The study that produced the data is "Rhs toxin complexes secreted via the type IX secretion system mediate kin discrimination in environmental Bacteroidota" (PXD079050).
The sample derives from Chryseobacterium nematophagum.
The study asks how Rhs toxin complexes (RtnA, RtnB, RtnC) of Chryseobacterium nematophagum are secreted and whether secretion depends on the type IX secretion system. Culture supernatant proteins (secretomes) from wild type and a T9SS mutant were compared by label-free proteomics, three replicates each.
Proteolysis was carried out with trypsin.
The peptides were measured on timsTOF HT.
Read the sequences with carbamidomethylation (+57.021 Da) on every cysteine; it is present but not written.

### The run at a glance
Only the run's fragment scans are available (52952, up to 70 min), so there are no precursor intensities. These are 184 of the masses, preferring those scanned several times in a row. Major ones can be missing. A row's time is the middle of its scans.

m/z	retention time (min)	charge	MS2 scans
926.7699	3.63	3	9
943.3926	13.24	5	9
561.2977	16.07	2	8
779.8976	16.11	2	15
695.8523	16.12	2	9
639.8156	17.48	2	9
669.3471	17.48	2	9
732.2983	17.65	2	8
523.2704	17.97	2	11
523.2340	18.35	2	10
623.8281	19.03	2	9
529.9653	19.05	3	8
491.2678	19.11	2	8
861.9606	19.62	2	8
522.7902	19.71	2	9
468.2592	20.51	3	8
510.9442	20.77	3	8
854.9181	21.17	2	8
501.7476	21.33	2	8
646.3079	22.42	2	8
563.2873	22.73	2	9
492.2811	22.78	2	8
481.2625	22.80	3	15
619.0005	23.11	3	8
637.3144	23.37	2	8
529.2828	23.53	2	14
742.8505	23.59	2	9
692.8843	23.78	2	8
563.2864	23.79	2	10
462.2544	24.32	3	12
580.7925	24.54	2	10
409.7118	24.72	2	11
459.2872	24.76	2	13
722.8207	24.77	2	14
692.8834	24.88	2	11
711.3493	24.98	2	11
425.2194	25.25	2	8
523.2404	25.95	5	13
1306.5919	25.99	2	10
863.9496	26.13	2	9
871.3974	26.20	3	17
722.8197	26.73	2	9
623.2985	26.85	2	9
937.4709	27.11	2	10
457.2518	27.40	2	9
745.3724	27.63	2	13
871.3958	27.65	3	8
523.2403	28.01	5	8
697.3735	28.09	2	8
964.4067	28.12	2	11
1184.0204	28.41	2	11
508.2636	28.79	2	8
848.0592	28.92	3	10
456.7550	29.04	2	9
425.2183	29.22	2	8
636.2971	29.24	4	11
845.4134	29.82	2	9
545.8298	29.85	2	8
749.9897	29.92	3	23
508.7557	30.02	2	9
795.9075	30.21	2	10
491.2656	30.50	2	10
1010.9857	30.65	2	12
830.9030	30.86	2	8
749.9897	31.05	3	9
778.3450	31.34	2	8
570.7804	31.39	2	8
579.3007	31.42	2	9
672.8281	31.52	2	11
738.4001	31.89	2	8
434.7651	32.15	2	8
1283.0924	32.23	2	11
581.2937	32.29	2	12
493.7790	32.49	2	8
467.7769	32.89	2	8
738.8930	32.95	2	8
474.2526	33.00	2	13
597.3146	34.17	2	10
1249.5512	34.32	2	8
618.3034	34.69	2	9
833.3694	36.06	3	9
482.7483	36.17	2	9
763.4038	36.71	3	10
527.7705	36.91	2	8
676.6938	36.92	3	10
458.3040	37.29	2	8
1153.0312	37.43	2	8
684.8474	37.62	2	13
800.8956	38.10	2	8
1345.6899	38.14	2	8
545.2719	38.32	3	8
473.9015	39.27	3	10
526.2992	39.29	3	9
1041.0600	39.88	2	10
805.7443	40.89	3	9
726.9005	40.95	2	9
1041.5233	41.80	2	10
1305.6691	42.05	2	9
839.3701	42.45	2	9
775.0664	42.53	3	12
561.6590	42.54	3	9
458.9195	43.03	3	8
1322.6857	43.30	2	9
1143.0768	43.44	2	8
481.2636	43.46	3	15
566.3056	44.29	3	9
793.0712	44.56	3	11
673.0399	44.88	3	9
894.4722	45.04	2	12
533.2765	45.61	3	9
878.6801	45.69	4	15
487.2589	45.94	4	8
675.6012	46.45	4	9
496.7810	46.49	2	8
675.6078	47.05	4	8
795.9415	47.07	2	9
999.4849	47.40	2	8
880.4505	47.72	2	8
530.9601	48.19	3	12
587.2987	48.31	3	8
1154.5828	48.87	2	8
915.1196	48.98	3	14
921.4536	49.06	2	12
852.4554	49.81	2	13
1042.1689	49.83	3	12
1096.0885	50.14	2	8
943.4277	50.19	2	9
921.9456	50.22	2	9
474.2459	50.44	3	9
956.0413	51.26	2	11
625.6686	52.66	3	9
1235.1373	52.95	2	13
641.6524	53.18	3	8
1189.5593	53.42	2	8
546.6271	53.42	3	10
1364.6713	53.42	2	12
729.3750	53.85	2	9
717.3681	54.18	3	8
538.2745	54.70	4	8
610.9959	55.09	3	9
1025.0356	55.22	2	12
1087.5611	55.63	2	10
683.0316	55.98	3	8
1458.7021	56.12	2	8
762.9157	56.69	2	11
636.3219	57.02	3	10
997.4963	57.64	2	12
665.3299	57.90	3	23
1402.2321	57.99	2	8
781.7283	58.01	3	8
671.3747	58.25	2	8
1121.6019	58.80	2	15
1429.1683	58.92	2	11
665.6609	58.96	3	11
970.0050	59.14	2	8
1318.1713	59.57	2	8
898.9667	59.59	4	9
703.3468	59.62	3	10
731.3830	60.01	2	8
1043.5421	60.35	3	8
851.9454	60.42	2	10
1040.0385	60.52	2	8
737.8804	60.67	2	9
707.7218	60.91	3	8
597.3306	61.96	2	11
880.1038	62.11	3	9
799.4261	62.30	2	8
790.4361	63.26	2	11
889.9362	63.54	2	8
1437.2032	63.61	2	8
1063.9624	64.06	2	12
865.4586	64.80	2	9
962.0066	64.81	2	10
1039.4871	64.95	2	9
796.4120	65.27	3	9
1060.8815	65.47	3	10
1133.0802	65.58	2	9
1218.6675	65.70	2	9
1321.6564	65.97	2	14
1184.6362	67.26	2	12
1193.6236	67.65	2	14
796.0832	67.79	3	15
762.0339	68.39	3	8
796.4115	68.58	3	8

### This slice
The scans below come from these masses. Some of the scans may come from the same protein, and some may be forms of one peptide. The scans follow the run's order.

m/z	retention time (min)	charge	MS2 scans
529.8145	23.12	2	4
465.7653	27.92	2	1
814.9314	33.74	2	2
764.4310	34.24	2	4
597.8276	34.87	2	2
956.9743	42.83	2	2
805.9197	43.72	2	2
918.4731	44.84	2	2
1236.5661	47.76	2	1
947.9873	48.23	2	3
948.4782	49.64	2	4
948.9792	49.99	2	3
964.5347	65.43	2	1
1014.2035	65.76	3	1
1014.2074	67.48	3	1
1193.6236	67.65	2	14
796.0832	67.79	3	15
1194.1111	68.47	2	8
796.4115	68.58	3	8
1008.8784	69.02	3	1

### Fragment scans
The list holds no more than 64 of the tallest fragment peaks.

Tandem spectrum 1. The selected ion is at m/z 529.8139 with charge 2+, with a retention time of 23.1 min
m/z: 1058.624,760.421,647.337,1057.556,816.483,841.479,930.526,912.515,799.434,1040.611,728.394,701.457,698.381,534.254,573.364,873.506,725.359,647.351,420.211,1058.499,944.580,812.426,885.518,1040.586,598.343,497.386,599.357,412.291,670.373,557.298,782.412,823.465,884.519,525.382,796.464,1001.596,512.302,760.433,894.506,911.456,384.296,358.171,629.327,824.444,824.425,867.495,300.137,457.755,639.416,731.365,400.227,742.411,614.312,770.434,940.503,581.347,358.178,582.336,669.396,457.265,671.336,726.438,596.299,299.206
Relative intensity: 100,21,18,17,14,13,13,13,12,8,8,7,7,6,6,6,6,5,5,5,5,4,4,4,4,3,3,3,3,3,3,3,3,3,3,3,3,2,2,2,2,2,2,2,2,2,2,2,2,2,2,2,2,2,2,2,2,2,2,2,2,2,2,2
Labelled peaks:
420.21	y4
534.25	y5
647.34	y6
760.42	y7
873.51	y8
930.53	y9
299.21	b3
412.29	b4
525.38	b5
639.42	b6
726.44	b7
841.48	b8
912.52	b9
629.33	y6-H2O
742.41	y7-H2O
823.47	b8-H2O
824.44	b8-NH3
894.51	b9-H2O
384.30	a4
884.52	a9
1058.62	prec
Best candidate: KGIILNSDAK
Confidence in the match: 99%
From: LVIVD repeat-containing protein (D1632_05215, A0A3M7LEA9)

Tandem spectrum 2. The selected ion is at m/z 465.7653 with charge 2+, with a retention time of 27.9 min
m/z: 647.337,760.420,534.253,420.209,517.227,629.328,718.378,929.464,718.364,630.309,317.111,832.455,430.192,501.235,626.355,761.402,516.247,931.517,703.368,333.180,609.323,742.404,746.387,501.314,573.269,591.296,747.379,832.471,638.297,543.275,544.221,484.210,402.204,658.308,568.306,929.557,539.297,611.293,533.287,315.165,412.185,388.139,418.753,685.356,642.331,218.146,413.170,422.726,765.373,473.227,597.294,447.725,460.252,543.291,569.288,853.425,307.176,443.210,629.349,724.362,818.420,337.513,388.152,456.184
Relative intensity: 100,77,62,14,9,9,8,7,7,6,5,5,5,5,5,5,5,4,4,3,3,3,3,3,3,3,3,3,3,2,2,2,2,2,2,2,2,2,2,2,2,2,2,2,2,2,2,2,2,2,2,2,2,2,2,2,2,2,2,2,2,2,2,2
Against scan 1, this peptide measures about 128.10 Da lighter. Recurring here: scan 1's y4, y5, y6 and y7.
Labelled peaks:
333.18	y3
420.21	y4
534.25	y5
647.34	y6
760.42	y7
315.17	y3-H2O
516.25	y5-H2O
517.23	y5-NH3
629.33	y6-H2O
630.31	y6-NH3
742.40	y7-H2O
317.11	int(NSD)
430.19	int(LNSD)
Best candidate: GIILNSDAK
Confidence in the match: 99%
From: LVIVD repeat-containing protein (D1632_05215, A0A3M7LEA9)

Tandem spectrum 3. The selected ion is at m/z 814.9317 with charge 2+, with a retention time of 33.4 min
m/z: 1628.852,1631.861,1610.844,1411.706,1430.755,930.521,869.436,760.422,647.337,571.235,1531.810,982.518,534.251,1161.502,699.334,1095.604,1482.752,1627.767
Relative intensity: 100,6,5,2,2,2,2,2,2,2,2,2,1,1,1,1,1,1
Against scan 1, this peptide measures about 570.24 Da heavier. Shared peaks include that scan's y5, y6, y7 and y9. Moved by the same mass: that scan's b3 to 869.44 (b8 here), b4 to 982.52 (b9 here), b5 to 1095.60 (b10 here), b8 to 1411.71 (b13 here), b9 to 1482.75 (b14 here).
Labelled peaks:
534.25	y5
647.34	y6
760.42	y7
930.52	y9
1430.76	y13
1531.81	y14
571.24	b5
699.33	b6
869.44	b8
982.52	b9
1095.60	b10
1411.71	b13
1482.75	b14
1628.85	prec
Best candidate: PTEQDKGIILNSDAK
Confidence in the match: 99%
From: LVIVD repeat-containing protein (D1632_05215, A0A3M7LEA9)

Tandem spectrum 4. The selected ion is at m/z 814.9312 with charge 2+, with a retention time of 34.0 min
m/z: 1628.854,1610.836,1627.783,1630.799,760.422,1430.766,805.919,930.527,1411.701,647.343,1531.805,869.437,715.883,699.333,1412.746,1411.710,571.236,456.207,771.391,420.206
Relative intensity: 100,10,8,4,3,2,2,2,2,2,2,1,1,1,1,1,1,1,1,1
Same precursor as scan 3. Recurring here: scan 3's b6, b8, b13, y6, y7, y9, y13 and y14.
Labelled peaks:
420.21	y4
647.34	y6
760.42	y7
930.53	y9
1430.77	y13
715.88	y13++
1531.81	y14
456.21	b4
571.24	b5
699.33	b6
869.44	b8
1411.71	b13
1412.75	y13-H2O
805.92	prec-H2O++
1628.85	prec
Best candidate: PTEQDKGIILNSDAK
Confidence in the match: 99%
From: LVIVD repeat-containing protein (D1632_05215, A0A3M7LEA9)

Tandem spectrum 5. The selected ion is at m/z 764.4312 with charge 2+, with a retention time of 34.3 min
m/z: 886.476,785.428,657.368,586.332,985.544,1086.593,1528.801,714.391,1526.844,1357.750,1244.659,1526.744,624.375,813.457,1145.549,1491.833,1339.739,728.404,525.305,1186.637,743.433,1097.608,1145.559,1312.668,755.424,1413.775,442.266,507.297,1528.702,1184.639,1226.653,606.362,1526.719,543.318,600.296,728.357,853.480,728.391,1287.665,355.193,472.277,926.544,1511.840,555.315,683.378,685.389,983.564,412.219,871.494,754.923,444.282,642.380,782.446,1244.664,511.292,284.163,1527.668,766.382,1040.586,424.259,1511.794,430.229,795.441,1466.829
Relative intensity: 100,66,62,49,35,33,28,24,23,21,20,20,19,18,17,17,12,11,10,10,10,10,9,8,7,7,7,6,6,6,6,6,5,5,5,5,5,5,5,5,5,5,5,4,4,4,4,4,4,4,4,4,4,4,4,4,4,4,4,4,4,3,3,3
Labelled peaks:
657.37	y6
728.40	y7
785.43	y8
886.48	y9
985.54	y10
1086.59	y11
1244.66	y13
1357.75	y14
442.27	b5
543.32	b6
642.38	b7
743.43	b8
871.49	b10
1226.65	y13-H2O
1339.74	y14-H2O
424.26	b5-H2O
525.31	b6-H2O
624.38	b7-H2O
782.45	b9-H2O
853.48	b10-H2O
755.42	prec-H2O++
Best candidate: AVIGTTVTGAPSAINR
Confidence in the match: 99%
From: G-D-S-L family lipolytic protein (D1632_02815, A0A3M7LH98)

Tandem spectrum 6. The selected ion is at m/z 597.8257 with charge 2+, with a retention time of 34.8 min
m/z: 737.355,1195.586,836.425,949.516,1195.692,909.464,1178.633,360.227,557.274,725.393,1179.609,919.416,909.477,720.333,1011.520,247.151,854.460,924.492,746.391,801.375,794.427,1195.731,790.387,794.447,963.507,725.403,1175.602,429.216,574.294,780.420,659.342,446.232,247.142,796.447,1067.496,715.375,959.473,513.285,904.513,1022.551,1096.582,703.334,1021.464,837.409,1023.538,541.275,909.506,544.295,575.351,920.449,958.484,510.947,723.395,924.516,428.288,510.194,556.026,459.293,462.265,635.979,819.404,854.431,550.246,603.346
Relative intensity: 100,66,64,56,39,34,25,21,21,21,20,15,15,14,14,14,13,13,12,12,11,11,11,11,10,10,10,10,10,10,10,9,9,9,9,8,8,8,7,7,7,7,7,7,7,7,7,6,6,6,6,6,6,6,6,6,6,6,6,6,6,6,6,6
Labelled peaks:
723.40	y6
794.45	y7
909.46	y8
1022.55	y9
428.29	y4-H2O
446.23	y8-H2O++
Best candidate: TAIDAYNVSIK
Confidence in the match: 80%
Alternative assignments: something unlisted - 20%
From: G-D-S-L family lipolytic protein (D1632_02815, A0A3M7LH98), if the peptide is right
Probably mixed in: VFLVYQQNGK (2+), giving b2 247.14, b3 360.23, b4 459.29, y5 574.29, y6 737.36, y7 836.43, y8 949.52, y9 1096.58

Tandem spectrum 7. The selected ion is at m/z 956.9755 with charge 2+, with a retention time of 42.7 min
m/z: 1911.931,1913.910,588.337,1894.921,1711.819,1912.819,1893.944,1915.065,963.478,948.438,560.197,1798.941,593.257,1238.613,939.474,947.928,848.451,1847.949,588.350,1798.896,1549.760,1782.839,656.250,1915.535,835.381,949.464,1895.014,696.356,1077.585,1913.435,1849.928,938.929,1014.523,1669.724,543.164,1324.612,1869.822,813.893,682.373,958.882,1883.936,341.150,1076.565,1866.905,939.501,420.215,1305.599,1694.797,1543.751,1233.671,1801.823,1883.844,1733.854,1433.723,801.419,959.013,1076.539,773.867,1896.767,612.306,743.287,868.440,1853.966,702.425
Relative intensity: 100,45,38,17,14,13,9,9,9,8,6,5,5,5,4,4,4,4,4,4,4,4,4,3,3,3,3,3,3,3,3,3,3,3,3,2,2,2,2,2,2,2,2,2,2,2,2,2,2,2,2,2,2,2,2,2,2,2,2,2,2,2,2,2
Labelled peaks:
588.34	y6
848.45	y8
963.48	y9
1076.57	y10
1433.72	y14
1711.82	y16
593.26	b5
949.46	b9
1324.61	b12
1694.80	y16-NH3
1911.93	prec
Best candidate: ISYN(+0.98)NSGVLDM(+15.99)IPGSTVK selected as M+1
Confidence in the match: 50%
Alternative assignments: ISYNN(+0.98)SGVLDM(+15.99)IPGSTVK selected as M+1 - 15%; something unlisted - 35%
From: LVIVD repeat-containing protein (D1632_05215, A0A3M7LEA9), if the peptide is right

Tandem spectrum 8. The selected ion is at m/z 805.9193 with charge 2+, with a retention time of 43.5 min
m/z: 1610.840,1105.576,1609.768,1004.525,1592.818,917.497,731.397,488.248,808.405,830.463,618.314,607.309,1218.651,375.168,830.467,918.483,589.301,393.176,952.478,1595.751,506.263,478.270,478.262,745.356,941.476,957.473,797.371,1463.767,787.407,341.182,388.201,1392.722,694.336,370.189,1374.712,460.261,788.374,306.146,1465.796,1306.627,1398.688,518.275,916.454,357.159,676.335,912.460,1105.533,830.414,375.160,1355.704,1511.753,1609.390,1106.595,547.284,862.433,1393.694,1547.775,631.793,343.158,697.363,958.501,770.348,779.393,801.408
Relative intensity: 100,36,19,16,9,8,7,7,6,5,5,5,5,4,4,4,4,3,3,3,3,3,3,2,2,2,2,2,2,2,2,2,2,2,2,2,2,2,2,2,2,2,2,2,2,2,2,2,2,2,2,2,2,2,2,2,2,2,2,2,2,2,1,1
Labelled peaks:
618.31	y6
731.40	y7
830.46	y8
917.50	y9
1004.53	y10
1105.58	y11
1218.65	y12
1392.72	y14
1463.77	y15
306.15	b3
393.18	b4
506.26	b5
607.31	b6
694.34	b7
1393.69	b14
1374.71	y14-H2O
375.17	b4-H2O
488.25	b5-H2O
589.30	b6-H2O
676.34	b7-H2O
862.43	b9-H2O
478.27	a5
1610.84	prec
Best candidate: FASSITSSVIDDAVAK
Confidence in the match: 99%
From: G-D-S-L family lipolytic protein (D1632_02815, A0A3M7LH98)

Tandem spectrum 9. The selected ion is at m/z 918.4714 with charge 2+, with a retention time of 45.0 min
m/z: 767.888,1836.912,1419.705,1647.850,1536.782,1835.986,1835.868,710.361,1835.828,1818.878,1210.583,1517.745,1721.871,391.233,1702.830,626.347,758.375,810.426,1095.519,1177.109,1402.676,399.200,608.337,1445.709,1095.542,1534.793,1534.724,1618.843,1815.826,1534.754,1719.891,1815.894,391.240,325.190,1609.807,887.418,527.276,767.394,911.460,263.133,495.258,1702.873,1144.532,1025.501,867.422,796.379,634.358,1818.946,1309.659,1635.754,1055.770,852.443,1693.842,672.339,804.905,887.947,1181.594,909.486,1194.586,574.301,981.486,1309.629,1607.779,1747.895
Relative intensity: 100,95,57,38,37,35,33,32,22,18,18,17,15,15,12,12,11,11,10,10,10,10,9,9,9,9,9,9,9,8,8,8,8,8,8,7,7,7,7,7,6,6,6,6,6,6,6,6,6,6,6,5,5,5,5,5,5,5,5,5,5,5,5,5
Labelled peaks:
391.23	y3
634.36	y6
911.46	y8
1025.50	y9
1210.58	y11
1309.66	y12
1534.75	y14
767.89	y14++
1647.85	y15
527.28	b5
626.35	b6
1445.71	b14
1419.71	y13-H2O
710.36	y13-H2O++
1517.75	y14-NH3
608.34	b6-H2O
1702.87	b16-H2O
399.20	int(VNAN)
Best candidate: STLPQVNANNYSGVKFP
Confidence in the match: 99%
From: G-D-S-L family lipolytic protein (D1632_02815, A0A3M7LH98)

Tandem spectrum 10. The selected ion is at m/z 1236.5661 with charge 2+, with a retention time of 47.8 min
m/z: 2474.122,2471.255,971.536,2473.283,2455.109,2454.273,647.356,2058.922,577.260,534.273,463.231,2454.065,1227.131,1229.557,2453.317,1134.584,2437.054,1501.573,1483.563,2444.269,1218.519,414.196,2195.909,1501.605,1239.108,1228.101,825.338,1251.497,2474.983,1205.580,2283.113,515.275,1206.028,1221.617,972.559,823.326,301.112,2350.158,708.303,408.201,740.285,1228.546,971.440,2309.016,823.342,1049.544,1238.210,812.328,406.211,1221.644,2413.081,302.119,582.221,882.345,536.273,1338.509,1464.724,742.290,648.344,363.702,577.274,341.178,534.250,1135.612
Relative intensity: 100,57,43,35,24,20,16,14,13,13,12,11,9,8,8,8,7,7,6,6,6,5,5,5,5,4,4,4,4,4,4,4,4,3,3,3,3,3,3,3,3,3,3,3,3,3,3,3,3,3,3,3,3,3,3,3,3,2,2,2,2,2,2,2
Labelled peaks:
406.21	y3
463.23	y4
534.27	y5
647.36	y6
971.54	y9
1134.58	y10
1221.62	y11
1464.72	y13
2058.92	y18
301.11	b3
414.20	b4
577.26	b5
708.30	b6
823.33	b7
1251.50	b11
1338.51	b12
1501.61	b13
1483.56	b13-H2O
2309.02	b21-NH3
Best candidate: DNALYMDGQNESYPNIIAGQMK
Confidence in the match: 99%
From: G-D-S-L family lipolytic protein (D1632_02815, A0A3M7LH98)

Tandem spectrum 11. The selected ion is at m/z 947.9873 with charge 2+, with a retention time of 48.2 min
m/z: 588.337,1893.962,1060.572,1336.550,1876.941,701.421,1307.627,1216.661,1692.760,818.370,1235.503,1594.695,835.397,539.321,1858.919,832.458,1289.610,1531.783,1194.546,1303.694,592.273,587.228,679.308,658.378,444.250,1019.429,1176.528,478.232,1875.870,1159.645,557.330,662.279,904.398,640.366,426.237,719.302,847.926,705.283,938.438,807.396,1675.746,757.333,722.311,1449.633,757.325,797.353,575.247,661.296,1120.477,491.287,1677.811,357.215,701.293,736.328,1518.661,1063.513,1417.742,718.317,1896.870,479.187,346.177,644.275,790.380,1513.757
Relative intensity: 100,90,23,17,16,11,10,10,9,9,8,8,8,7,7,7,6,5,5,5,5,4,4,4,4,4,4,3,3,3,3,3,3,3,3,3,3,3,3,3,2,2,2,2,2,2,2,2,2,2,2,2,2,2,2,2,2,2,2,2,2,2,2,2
Labelled peaks:
491.29	y5
588.34	y6
701.42	y7
832.46	y8
1060.57	y10
1159.65	y11
1216.66	y12
1303.69	y13
1417.74	y14
1531.78	y15
847.93	y16++
478.23	b4
592.27	b5
679.31	b6
736.33	b7
835.40	b8
1063.51	b10
1194.55	b11
1307.63	b12
1513.76	y15-H2O
1677.81	y16-NH3
346.18	b3-H2O
575.25	b5-NH3
661.30	b6-H2O
662.28	b6-NH3
718.32	b7-H2O
719.30	b7-NH3
818.37	b8-NH3
1176.53	b11-H2O
1289.61	b12-H2O
807.40	a8
357.22	int(SGVL)
479.19	int(SYNN)
Best candidate: ISYNNSGVLDMIPGSTVK
Confidence in the match: 99%
From: LVIVD repeat-containing protein (D1632_05215, A0A3M7LEA9)

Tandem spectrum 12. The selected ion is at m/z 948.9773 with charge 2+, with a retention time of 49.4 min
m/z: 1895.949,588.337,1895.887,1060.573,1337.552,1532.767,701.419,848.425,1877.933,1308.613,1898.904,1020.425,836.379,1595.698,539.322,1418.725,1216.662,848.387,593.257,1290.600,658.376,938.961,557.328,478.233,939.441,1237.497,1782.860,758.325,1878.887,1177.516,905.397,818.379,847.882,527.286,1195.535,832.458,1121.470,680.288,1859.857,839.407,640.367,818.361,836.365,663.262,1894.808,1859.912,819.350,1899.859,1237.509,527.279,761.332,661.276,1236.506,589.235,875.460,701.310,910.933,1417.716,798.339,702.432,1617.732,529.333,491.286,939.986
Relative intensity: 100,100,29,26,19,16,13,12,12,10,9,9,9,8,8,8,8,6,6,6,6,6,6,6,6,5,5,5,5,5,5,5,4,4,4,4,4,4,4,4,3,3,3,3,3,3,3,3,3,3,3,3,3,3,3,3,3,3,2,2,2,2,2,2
Labelled peaks:
491.29	y5
588.34	y6
701.42	y7
832.46	y8
1060.57	y10
1216.66	y12
1418.73	y14
1532.77	y15
848.43	y16++
1782.86	y17
478.23	b4
593.26	b5
680.29	b6
836.38	b8
1195.54	b11
1308.61	b12
839.41	y16-H2O++
663.26	b6-NH3
818.36	b8-H2O
819.35	b8-NH3
1177.52	b11-H2O
1290.60	b12-H2O
1895.95	prec
Best candidate: ISYNN(+0.98)SGVLDMIPGSTVK selected as M+1
Confidence in the match: 85%
Alternative assignments: something unlisted - 15%
From: LVIVD repeat-containing protein (D1632_05215, A0A3M7LEA9)

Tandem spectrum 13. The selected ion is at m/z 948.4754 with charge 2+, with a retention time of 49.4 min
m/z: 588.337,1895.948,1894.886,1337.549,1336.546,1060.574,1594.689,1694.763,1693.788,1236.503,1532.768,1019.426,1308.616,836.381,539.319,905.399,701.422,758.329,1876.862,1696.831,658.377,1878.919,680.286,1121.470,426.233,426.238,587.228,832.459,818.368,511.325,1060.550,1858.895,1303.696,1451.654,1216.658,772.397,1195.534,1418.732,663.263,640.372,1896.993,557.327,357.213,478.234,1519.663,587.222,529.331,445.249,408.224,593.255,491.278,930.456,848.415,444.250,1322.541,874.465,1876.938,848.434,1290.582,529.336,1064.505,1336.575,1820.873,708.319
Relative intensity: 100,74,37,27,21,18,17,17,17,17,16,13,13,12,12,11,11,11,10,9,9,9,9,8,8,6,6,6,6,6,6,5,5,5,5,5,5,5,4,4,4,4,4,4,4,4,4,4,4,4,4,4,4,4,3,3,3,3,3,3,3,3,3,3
Compared with scan 11, the neutral mass is about 0.98 Da heavier. Recurring here: scan 11's b4, y5, y6, y7, y8, y10, y12 and y13. Shifted by that mass: that scan's b5 to 593.26, b6 to 680.29, b8 to 836.38, b10 to 1064.51, b11 to 1195.53.
Labelled peaks:
491.28	y5
588.34	y6
701.42	y7
832.46	y8
1060.57	y10
1216.66	y12
1303.70	y13
1418.73	y14
1532.77	y15
848.42	y16++
478.23	b4
593.26	b5
680.29	b6
836.38	b8
1064.51	b10
1195.53	b11
1308.62	b12
930.46	y9-NH3
663.26	b6-NH3
818.37	b8-H2O
1290.58	b12-H2O
1895.95	prec
357.21	int(SGVL)
Best candidate: ISYNN(+0.98)SGVLDMIPGSTVK
Confidence in the match: 95%
From: LVIVD repeat-containing protein (D1632_05215, A0A3M7LEA9)

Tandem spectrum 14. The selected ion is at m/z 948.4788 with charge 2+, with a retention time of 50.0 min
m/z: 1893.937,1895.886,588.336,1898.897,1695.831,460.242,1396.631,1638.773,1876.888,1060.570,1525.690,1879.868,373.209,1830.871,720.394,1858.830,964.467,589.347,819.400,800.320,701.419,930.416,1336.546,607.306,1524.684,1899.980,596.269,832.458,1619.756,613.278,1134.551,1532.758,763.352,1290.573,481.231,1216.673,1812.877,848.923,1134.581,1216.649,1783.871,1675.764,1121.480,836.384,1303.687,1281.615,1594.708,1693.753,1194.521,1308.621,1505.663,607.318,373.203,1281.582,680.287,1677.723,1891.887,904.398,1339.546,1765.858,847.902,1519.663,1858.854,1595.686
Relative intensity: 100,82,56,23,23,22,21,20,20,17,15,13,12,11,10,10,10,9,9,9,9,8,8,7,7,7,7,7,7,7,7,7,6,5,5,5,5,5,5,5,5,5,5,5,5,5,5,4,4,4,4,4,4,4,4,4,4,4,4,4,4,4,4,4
Same precursor as scan 13. A modification may sit on another residue here, which would move the fragments between the two sites. The peaks in common include that scan's b12, y6, y7, y8, y10, y12, y13 and y15.
Labelled peaks:
588.34	y6
701.42	y7
832.46	y8
1060.57	y10
1216.65	y12
1303.69	y13
1532.76	y15
1695.83	y16
680.29	b6
836.38	b8
1308.62	b12
Best candidate: ISYN(+0.98)NSGVLDMIPGSTVK
Confidence in the match: 55%
Alternative assignments: ISYNN(+0.98)SGVLDMIPGSTVK - 35%
From: LVIVD repeat-containing protein (D1632_05215, A0A3M7LEA9)

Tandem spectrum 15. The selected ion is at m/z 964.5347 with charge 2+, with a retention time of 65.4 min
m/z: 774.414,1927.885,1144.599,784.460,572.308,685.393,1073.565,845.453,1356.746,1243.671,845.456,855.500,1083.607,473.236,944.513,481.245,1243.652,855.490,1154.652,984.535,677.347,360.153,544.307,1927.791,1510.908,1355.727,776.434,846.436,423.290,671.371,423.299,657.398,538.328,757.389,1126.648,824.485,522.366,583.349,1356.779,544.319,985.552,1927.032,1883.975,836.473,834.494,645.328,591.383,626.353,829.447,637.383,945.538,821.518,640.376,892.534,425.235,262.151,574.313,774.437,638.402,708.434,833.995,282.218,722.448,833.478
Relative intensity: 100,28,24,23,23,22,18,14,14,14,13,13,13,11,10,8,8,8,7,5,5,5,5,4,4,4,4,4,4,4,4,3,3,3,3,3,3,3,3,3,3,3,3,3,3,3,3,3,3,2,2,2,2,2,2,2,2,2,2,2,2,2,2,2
Labelled peaks:
481.25	y4
774.41	y7
845.45	y8
944.51	y9
1073.57	y10
1144.60	y11
1243.67	y12
1356.75	y13
833.48	y16++
360.15	b3
473.24	b4
572.31	b5
685.39	b6
784.46	b7
855.50	b8
984.54	b9
1083.61	b10
1154.65	b11
757.39	y7-NH3
776.43	y15-NH3++
824.49	y16-H2O++
657.40	a6
1126.65	a11
423.30	int(PLVL)
522.37	int(PLVLV)
Best candidate: DFPLVLVAEVAPPVYNGK
Confidence in the match: 99%
From: LVIVD repeat-containing protein (D1632_05215, A0A3M7LEA9)

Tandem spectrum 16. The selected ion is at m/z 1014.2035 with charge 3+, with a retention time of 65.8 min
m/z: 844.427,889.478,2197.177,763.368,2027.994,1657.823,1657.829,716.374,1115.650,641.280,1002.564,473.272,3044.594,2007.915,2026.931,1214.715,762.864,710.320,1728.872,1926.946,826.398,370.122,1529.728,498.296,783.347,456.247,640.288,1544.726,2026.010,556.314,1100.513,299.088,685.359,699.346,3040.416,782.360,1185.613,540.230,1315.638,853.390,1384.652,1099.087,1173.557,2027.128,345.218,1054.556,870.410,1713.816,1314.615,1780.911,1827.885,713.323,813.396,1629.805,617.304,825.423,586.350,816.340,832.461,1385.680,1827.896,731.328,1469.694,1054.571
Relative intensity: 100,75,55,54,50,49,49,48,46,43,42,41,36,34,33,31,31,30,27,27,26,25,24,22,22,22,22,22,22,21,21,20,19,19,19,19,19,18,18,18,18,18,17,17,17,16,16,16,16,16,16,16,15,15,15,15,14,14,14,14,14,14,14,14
Labelled peaks:
345.22	y3
473.27	y4
586.35	y5
832.46	y7
889.48	y8
1002.56	y9
1115.65	y10
1214.72	y11
2197.18	y21
1099.09	y21++
617.30	b7
716.37	b8
844.43	b9
1054.57	b11
1185.61	b12
1713.82	b18
456.25	y4-NH3
699.35	b8-NH3
Best candidate: LAGGGNFVQPLMADNNGGLVLLGM(+15.99)VIQPTK
Confidence in the match: 90%
From: G-D-S-L family lipolytic protein (D1632_02815, A0A3M7LH98)

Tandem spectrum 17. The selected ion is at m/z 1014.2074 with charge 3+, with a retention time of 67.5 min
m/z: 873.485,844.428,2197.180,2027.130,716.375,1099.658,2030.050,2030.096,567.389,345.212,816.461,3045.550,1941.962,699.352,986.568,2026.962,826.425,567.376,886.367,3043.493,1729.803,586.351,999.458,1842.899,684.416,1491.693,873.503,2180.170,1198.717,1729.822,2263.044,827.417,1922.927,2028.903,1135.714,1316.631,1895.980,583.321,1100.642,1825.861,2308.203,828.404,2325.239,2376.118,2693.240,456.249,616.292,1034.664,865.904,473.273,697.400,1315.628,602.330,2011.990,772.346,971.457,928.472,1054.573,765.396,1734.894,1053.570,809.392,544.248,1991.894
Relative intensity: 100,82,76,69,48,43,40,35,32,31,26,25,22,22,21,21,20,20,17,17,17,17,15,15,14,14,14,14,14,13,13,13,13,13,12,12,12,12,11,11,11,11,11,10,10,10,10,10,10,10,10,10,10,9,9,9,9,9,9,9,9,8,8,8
Same precursor as scan 16, but 2 min later. A modification may sit on another residue here, which would move the fragments between the two sites. The peaks in common include scan 16's b8, b9, b11, y3, y4, y5 and y21.
Labelled peaks:
345.21	y3
473.27	y4
586.35	y5
816.46	y7
873.49	y8
986.57	y9
1099.66	y10
1198.72	y11
2197.18	y21
2325.24	y22
716.38	b8
844.43	b9
1054.57	b11
1729.80	b18
1842.90	b19
1941.96	b20
456.25	y4-NH3
2180.17	y21-NH3
2308.20	y22-NH3
699.35	b8-NH3
826.43	b9-H2O
827.42	b9-NH3
1825.86	b19-NH3
544.25	int(PLM(+15.99)AD)
Best candidate: LAGGGNFVQPLM(+15.99)ADNNGGLVLLGMVIQPTK
Confidence in the match: 90%
From: G-D-S-L family lipolytic protein (D1632_02815, A0A3M7LH98)
Probably mixed in: GLGFNLYETPLSGIPPILK (2+), giving y5 567.39, b6 602.33, b7 765.40, y10 1034.66, y11 1135.71

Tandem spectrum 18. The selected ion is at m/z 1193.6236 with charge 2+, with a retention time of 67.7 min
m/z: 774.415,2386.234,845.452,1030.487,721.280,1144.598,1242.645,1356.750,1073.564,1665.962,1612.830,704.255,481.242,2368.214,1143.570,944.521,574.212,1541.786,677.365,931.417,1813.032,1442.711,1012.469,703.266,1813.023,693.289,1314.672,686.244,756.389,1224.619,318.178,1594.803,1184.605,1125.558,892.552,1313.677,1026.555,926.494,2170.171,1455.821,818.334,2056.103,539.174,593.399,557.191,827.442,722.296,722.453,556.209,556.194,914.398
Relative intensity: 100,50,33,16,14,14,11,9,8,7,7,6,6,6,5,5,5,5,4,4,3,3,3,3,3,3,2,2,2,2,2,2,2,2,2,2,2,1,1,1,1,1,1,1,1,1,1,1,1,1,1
Against scan 15, this peptide measures about 458.18 Da heavier. The peaks in common include scan 15's y4, y7, y8, y9, y10, y11 and y13. Shifted by that mass: that scan's b3 to 818.33 (b8 here), b4 to 931.42 (b9 here), b5 to 1030.49 (b10 here), b6 to 1143.57 (b11 here), b7 to 1242.65 (b12 here).
Labelled peaks:
318.18	y3
481.24	y4
677.37	y6
774.42	y7
845.45	y8
944.52	y9
1073.56	y10
1144.60	y11
1356.75	y13
1455.82	y14
1665.96	y16
1813.02	y17
2056.10	y20
2170.17	y21
574.21	b6
721.28	b7
818.33	b8
931.42	b9
1030.49	b10
1143.57	b11
1242.65	b12
1313.68	b13
1442.71	b14
1541.79	b15
1612.83	b16
703.27	b7-H2O
704.26	b7-NH3
914.40	b9-NH3
1012.47	b10-H2O
1125.56	b11-H2O
1224.62	b12-H2O
1594.80	b16-H2O
693.29	a7
1184.61	prec-H2O++
2386.23	prec
593.40	int(PLVLVA)
1314.67	b13 isotope
Best candidate: DTNAGDFPLVLVAEVAPPVYNGK
Confidence in the match: 99%
From: LVIVD repeat-containing protein (D1632_05215, A0A3M7LEA9)

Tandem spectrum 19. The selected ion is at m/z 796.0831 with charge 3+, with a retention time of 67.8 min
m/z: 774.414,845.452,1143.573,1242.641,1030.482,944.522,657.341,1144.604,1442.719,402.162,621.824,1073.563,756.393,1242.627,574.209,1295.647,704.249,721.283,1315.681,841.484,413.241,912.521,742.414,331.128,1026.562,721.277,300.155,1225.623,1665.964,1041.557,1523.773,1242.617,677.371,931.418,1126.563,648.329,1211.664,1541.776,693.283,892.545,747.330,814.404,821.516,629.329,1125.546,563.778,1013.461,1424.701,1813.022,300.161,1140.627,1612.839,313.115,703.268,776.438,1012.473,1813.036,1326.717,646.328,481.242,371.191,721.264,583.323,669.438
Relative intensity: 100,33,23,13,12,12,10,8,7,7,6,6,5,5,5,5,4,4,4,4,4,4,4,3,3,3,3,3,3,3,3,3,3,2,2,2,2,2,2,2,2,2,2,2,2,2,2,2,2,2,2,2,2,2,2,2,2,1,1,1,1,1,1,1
The same neutral mass as scan 18, in a different charge state and at about the same time. Shared peaks include scan 18's y6, y7, y8, y9, y10, y11, y16 and y17.
Labelled peaks:
481.24	y4
677.37	y6
774.41	y7
845.45	y8
944.52	y9
1073.56	y10
1144.60	y11
1665.96	y16
1813.02	y17
331.13	b3
402.16	b4
574.21	b6
721.28	b7
931.42	b9
1030.48	b10
1143.57	b11
1242.64	b12
1442.72	b14
1541.78	b15
1612.84	b16
776.44	y15-NH3++
313.12	b3-H2O
703.27	b7-H2O
704.25	b7-NH3
1012.47	b10-H2O
1013.46	b10-NH3
1125.55	b11-H2O
1225.62	b12-NH3
1295.65	b13-H2O
1424.70	b14-H2O
1523.77	b15-H2O
693.28	a7
300.16	int(VAE)
371.19	int(AEVA)
413.24	int(LVAE)
Best candidate: DTNAGDFPLVLVAEVAPPVYNGK
Confidence in the match: 99%
From: LVIVD repeat-containing protein (D1632_05215, A0A3M7LEA9)

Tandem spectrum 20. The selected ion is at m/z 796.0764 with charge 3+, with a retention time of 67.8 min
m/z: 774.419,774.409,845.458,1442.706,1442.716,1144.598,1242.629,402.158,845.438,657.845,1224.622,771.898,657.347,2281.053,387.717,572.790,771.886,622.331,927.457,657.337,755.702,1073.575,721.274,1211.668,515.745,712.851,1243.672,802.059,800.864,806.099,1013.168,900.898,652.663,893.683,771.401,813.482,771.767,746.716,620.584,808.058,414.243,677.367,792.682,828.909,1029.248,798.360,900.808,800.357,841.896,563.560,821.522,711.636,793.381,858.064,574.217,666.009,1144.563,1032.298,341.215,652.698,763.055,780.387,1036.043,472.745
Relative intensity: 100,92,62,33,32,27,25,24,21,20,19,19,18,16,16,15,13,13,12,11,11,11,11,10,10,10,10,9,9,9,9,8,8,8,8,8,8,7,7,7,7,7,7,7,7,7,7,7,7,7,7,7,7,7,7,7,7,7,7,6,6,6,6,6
Same precursor as scan 19 and at about the same time. Recurring here: scan 19's b7, b12, b14, y6, y7, y8, y10 and y11.
Labelled peaks:
677.37	y6
774.42	y7
387.72	y7++
845.46	y8
1073.58	y10
1144.60	y11
1243.67	y12
622.33	y12++
402.16	b4
574.22	b6
721.27	b7
1242.63	b12
1442.72	b14
1224.62	b12-H2O
Best candidate: DTNAGDFPLVLVAEVAPPVYNGK
Confidence in the match: 90%
From: LVIVD repeat-containing protein (D1632_05215, A0A3M7LEA9)

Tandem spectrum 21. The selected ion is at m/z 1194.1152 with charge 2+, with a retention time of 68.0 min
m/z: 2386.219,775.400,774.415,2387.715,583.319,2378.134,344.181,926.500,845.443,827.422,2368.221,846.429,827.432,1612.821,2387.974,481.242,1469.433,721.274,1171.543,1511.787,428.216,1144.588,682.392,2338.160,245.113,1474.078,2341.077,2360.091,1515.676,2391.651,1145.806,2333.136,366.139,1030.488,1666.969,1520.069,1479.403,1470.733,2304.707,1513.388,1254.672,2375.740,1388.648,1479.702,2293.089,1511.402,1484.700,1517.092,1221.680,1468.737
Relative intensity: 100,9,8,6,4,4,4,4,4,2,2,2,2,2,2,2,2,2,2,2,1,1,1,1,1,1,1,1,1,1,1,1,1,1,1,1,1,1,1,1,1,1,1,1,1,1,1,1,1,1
Labelled peaks:
481.24	y4
774.42	y7
845.44	y8
1144.59	y11
721.27	b7
1030.49	b10
1612.82	b16
2386.22	prec
Best candidate: DTNAGDFPLVLVAEVAPPVYNGK selected as M+1
Confidence in the match: 50%
Alternative assignments: N(+0.98)TNAGDFPLVLVAEVAPPVYNGK selected as M+1 - 25%; something unlisted - 25%
From: LVIVD repeat-containing protein (D1632_05215, A0A3M7LEA9), if the peptide is right

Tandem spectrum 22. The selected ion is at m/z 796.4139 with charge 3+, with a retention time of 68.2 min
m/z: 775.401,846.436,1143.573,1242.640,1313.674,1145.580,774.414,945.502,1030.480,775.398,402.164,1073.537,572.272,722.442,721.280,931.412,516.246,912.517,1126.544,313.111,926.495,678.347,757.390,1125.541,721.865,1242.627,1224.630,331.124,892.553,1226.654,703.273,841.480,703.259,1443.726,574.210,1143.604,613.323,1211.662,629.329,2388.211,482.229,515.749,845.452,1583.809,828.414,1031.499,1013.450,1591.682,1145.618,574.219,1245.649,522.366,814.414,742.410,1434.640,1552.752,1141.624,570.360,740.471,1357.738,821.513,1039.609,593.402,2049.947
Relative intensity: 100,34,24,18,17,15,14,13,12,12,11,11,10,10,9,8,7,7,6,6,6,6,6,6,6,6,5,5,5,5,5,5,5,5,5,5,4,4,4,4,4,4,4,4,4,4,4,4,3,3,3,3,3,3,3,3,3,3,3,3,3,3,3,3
Labelled peaks:
482.23	y4
678.35	y6
775.40	y7
846.44	y8
945.50	y9
1145.58	y11
1357.74	y13
331.12	b3
402.16	b4
574.21	b6
721.28	b7
931.41	b9
1030.48	b10
1143.57	b11
1242.64	b12
1313.67	b13
1226.65	y12-H2O
313.11	b3-H2O
703.27	b7-H2O
1013.45	b10-NH3
1125.54	b11-H2O
1126.54	b11-NH3
1224.63	b12-H2O
522.37	int(PLVLV)
572.27	int(PPVYN(+0.98))
593.40	int(PLVLVA)
Best candidate: N(+0.98)TNAGDFPLVLVAEVAPPVYN(+0.98)GK
Confidence in the match: 70%
Alternative assignments: NTN(+0.98)AGDFPLVLVAEVAPPVYN(+0.98)GK - 30%
From: a variant or close relative of LVIVD repeat-containing protein (D1632_05215, A0A3M7LEA9)

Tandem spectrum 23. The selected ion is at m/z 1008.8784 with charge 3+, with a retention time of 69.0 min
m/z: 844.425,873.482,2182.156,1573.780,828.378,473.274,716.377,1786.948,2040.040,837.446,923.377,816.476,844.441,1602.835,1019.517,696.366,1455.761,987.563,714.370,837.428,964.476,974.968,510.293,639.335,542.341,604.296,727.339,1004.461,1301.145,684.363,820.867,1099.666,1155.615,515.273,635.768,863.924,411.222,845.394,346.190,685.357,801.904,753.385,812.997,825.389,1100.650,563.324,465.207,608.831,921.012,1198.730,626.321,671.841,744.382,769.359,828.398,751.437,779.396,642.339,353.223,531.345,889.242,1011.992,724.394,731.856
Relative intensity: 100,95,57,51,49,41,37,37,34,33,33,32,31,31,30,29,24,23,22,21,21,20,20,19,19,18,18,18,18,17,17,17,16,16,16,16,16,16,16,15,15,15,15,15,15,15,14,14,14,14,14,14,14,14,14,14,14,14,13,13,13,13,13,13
Against scan 16, the neutral mass is about 15.98 Da lighter. Shared peaks include that scan's b8, b9 and y4. Moved by the same mass: scan 16's y7 to 816.48, y10 to 1099.67, y11 to 1198.73.
Labelled peaks:
473.27	y4
816.48	y7
873.48	y8
1099.67	y10
1198.73	y11
716.38	b8
844.43	b9
Best candidate: LAGGGNFVQPLMADNNGGLVLLGMVIQPTK
Confidence in the match: 60%
Alternative assignments: something unlisted - 40%
From: G-D-S-L family lipolytic protein (D1632_02815, A0A3M7LH98), if the peptide is right

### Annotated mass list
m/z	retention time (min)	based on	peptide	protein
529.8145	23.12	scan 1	KGIILNSDAK	LVIVD repeat-containing protein (A0A3M7LEA9)
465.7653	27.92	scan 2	GIILNSDAK	LVIVD repeat-containing protein (A0A3M7LEA9)
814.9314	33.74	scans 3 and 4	PTEQDKGIILNSDAK	LVIVD repeat-containing protein (A0A3M7LEA9)
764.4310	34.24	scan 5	AVIGTTVTGAPSAINR	G-D-S-L family lipolytic protein (A0A3M7LH98)
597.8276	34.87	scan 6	TAIDAYNVSIK (uncertain)	G-D-S-L family lipolytic protein (A0A3M7LH98), if the peptide is right
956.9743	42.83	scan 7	ISYN(+0.98)NSGVLDM(+15.99)IPGSTVK selected as M+1 (uncertain)	LVIVD repeat-containing protein (A0A3M7LEA9), if the peptide is right
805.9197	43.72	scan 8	FASSITSSVIDDAVAK	G-D-S-L family lipolytic protein (A0A3M7LH98)
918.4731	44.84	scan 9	STLPQVNANNYSGVKFP	G-D-S-L family lipolytic protein (A0A3M7LH98)
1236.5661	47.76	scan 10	DNALYMDGQNESYPNIIAGQMK	G-D-S-L family lipolytic protein (A0A3M7LH98)
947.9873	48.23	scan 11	ISYNNSGVLDMIPGSTVK	LVIVD repeat-containing protein (A0A3M7LEA9)
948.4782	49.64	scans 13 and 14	ISYNN(+0.98)SGVLDMIPGSTVK	LVIVD repeat-containing protein (A0A3M7LEA9)
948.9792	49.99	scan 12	ISYNN(+0.98)SGVLDMIPGSTVK selected as M+1	LVIVD repeat-containing protein (A0A3M7LEA9)
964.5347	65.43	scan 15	DFPLVLVAEVAPPVYNGK	LVIVD repeat-containing protein (A0A3M7LEA9)
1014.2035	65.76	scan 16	LAGGGNFVQPLMADNNGGLVLLGM(+15.99)VIQPTK	G-D-S-L family lipolytic protein (A0A3M7LH98)
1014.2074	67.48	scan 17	LAGGGNFVQPLM(+15.99)ADNNGGLVLLGMVIQPTK	G-D-S-L family lipolytic protein (A0A3M7LH98)
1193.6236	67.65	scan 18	DTNAGDFPLVLVAEVAPPVYNGK	LVIVD repeat-containing protein (A0A3M7LEA9)
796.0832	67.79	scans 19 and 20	DTNAGDFPLVLVAEVAPPVYNGK	LVIVD repeat-containing protein (A0A3M7LEA9)
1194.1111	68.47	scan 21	DTNAGDFPLVLVAEVAPPVYNGK selected as M+1 (only a guess)	LVIVD repeat-containing protein (A0A3M7LEA9), if the peptide is right
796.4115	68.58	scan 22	N(+0.98)TNAGDFPLVLVAEVAPPVYN(+0.98)GK (site uncertain)	a variant or close relative of LVIVD repeat-containing protein (A0A3M7LEA9)
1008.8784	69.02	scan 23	LAGGGNFVQPLMADNNGGLVLLGMVIQPTK (uncertain)	G-D-S-L family lipolytic protein (A0A3M7LH98), if the peptide is right

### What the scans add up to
- Scans 1, 2, 3, 4, 11, 12, 13, 14, 15, 18, 19, 20 and 22: 7 peptides of LVIVD repeat-containing protein (D1632_05215, A0A3M7LEA9) or of its close relatives. Scans 7 and 21 may belong here too.
- Scans 5, 8, 9, 10, 16 and 17: 5 peptides of G-D-S-L family lipolytic protein (D1632_02815, A0A3M7LH98). These scans cover residues 56-107, 175-190, 374-389 and 494-510 of its 510 residues. Scans 6 and 23 may belong here too.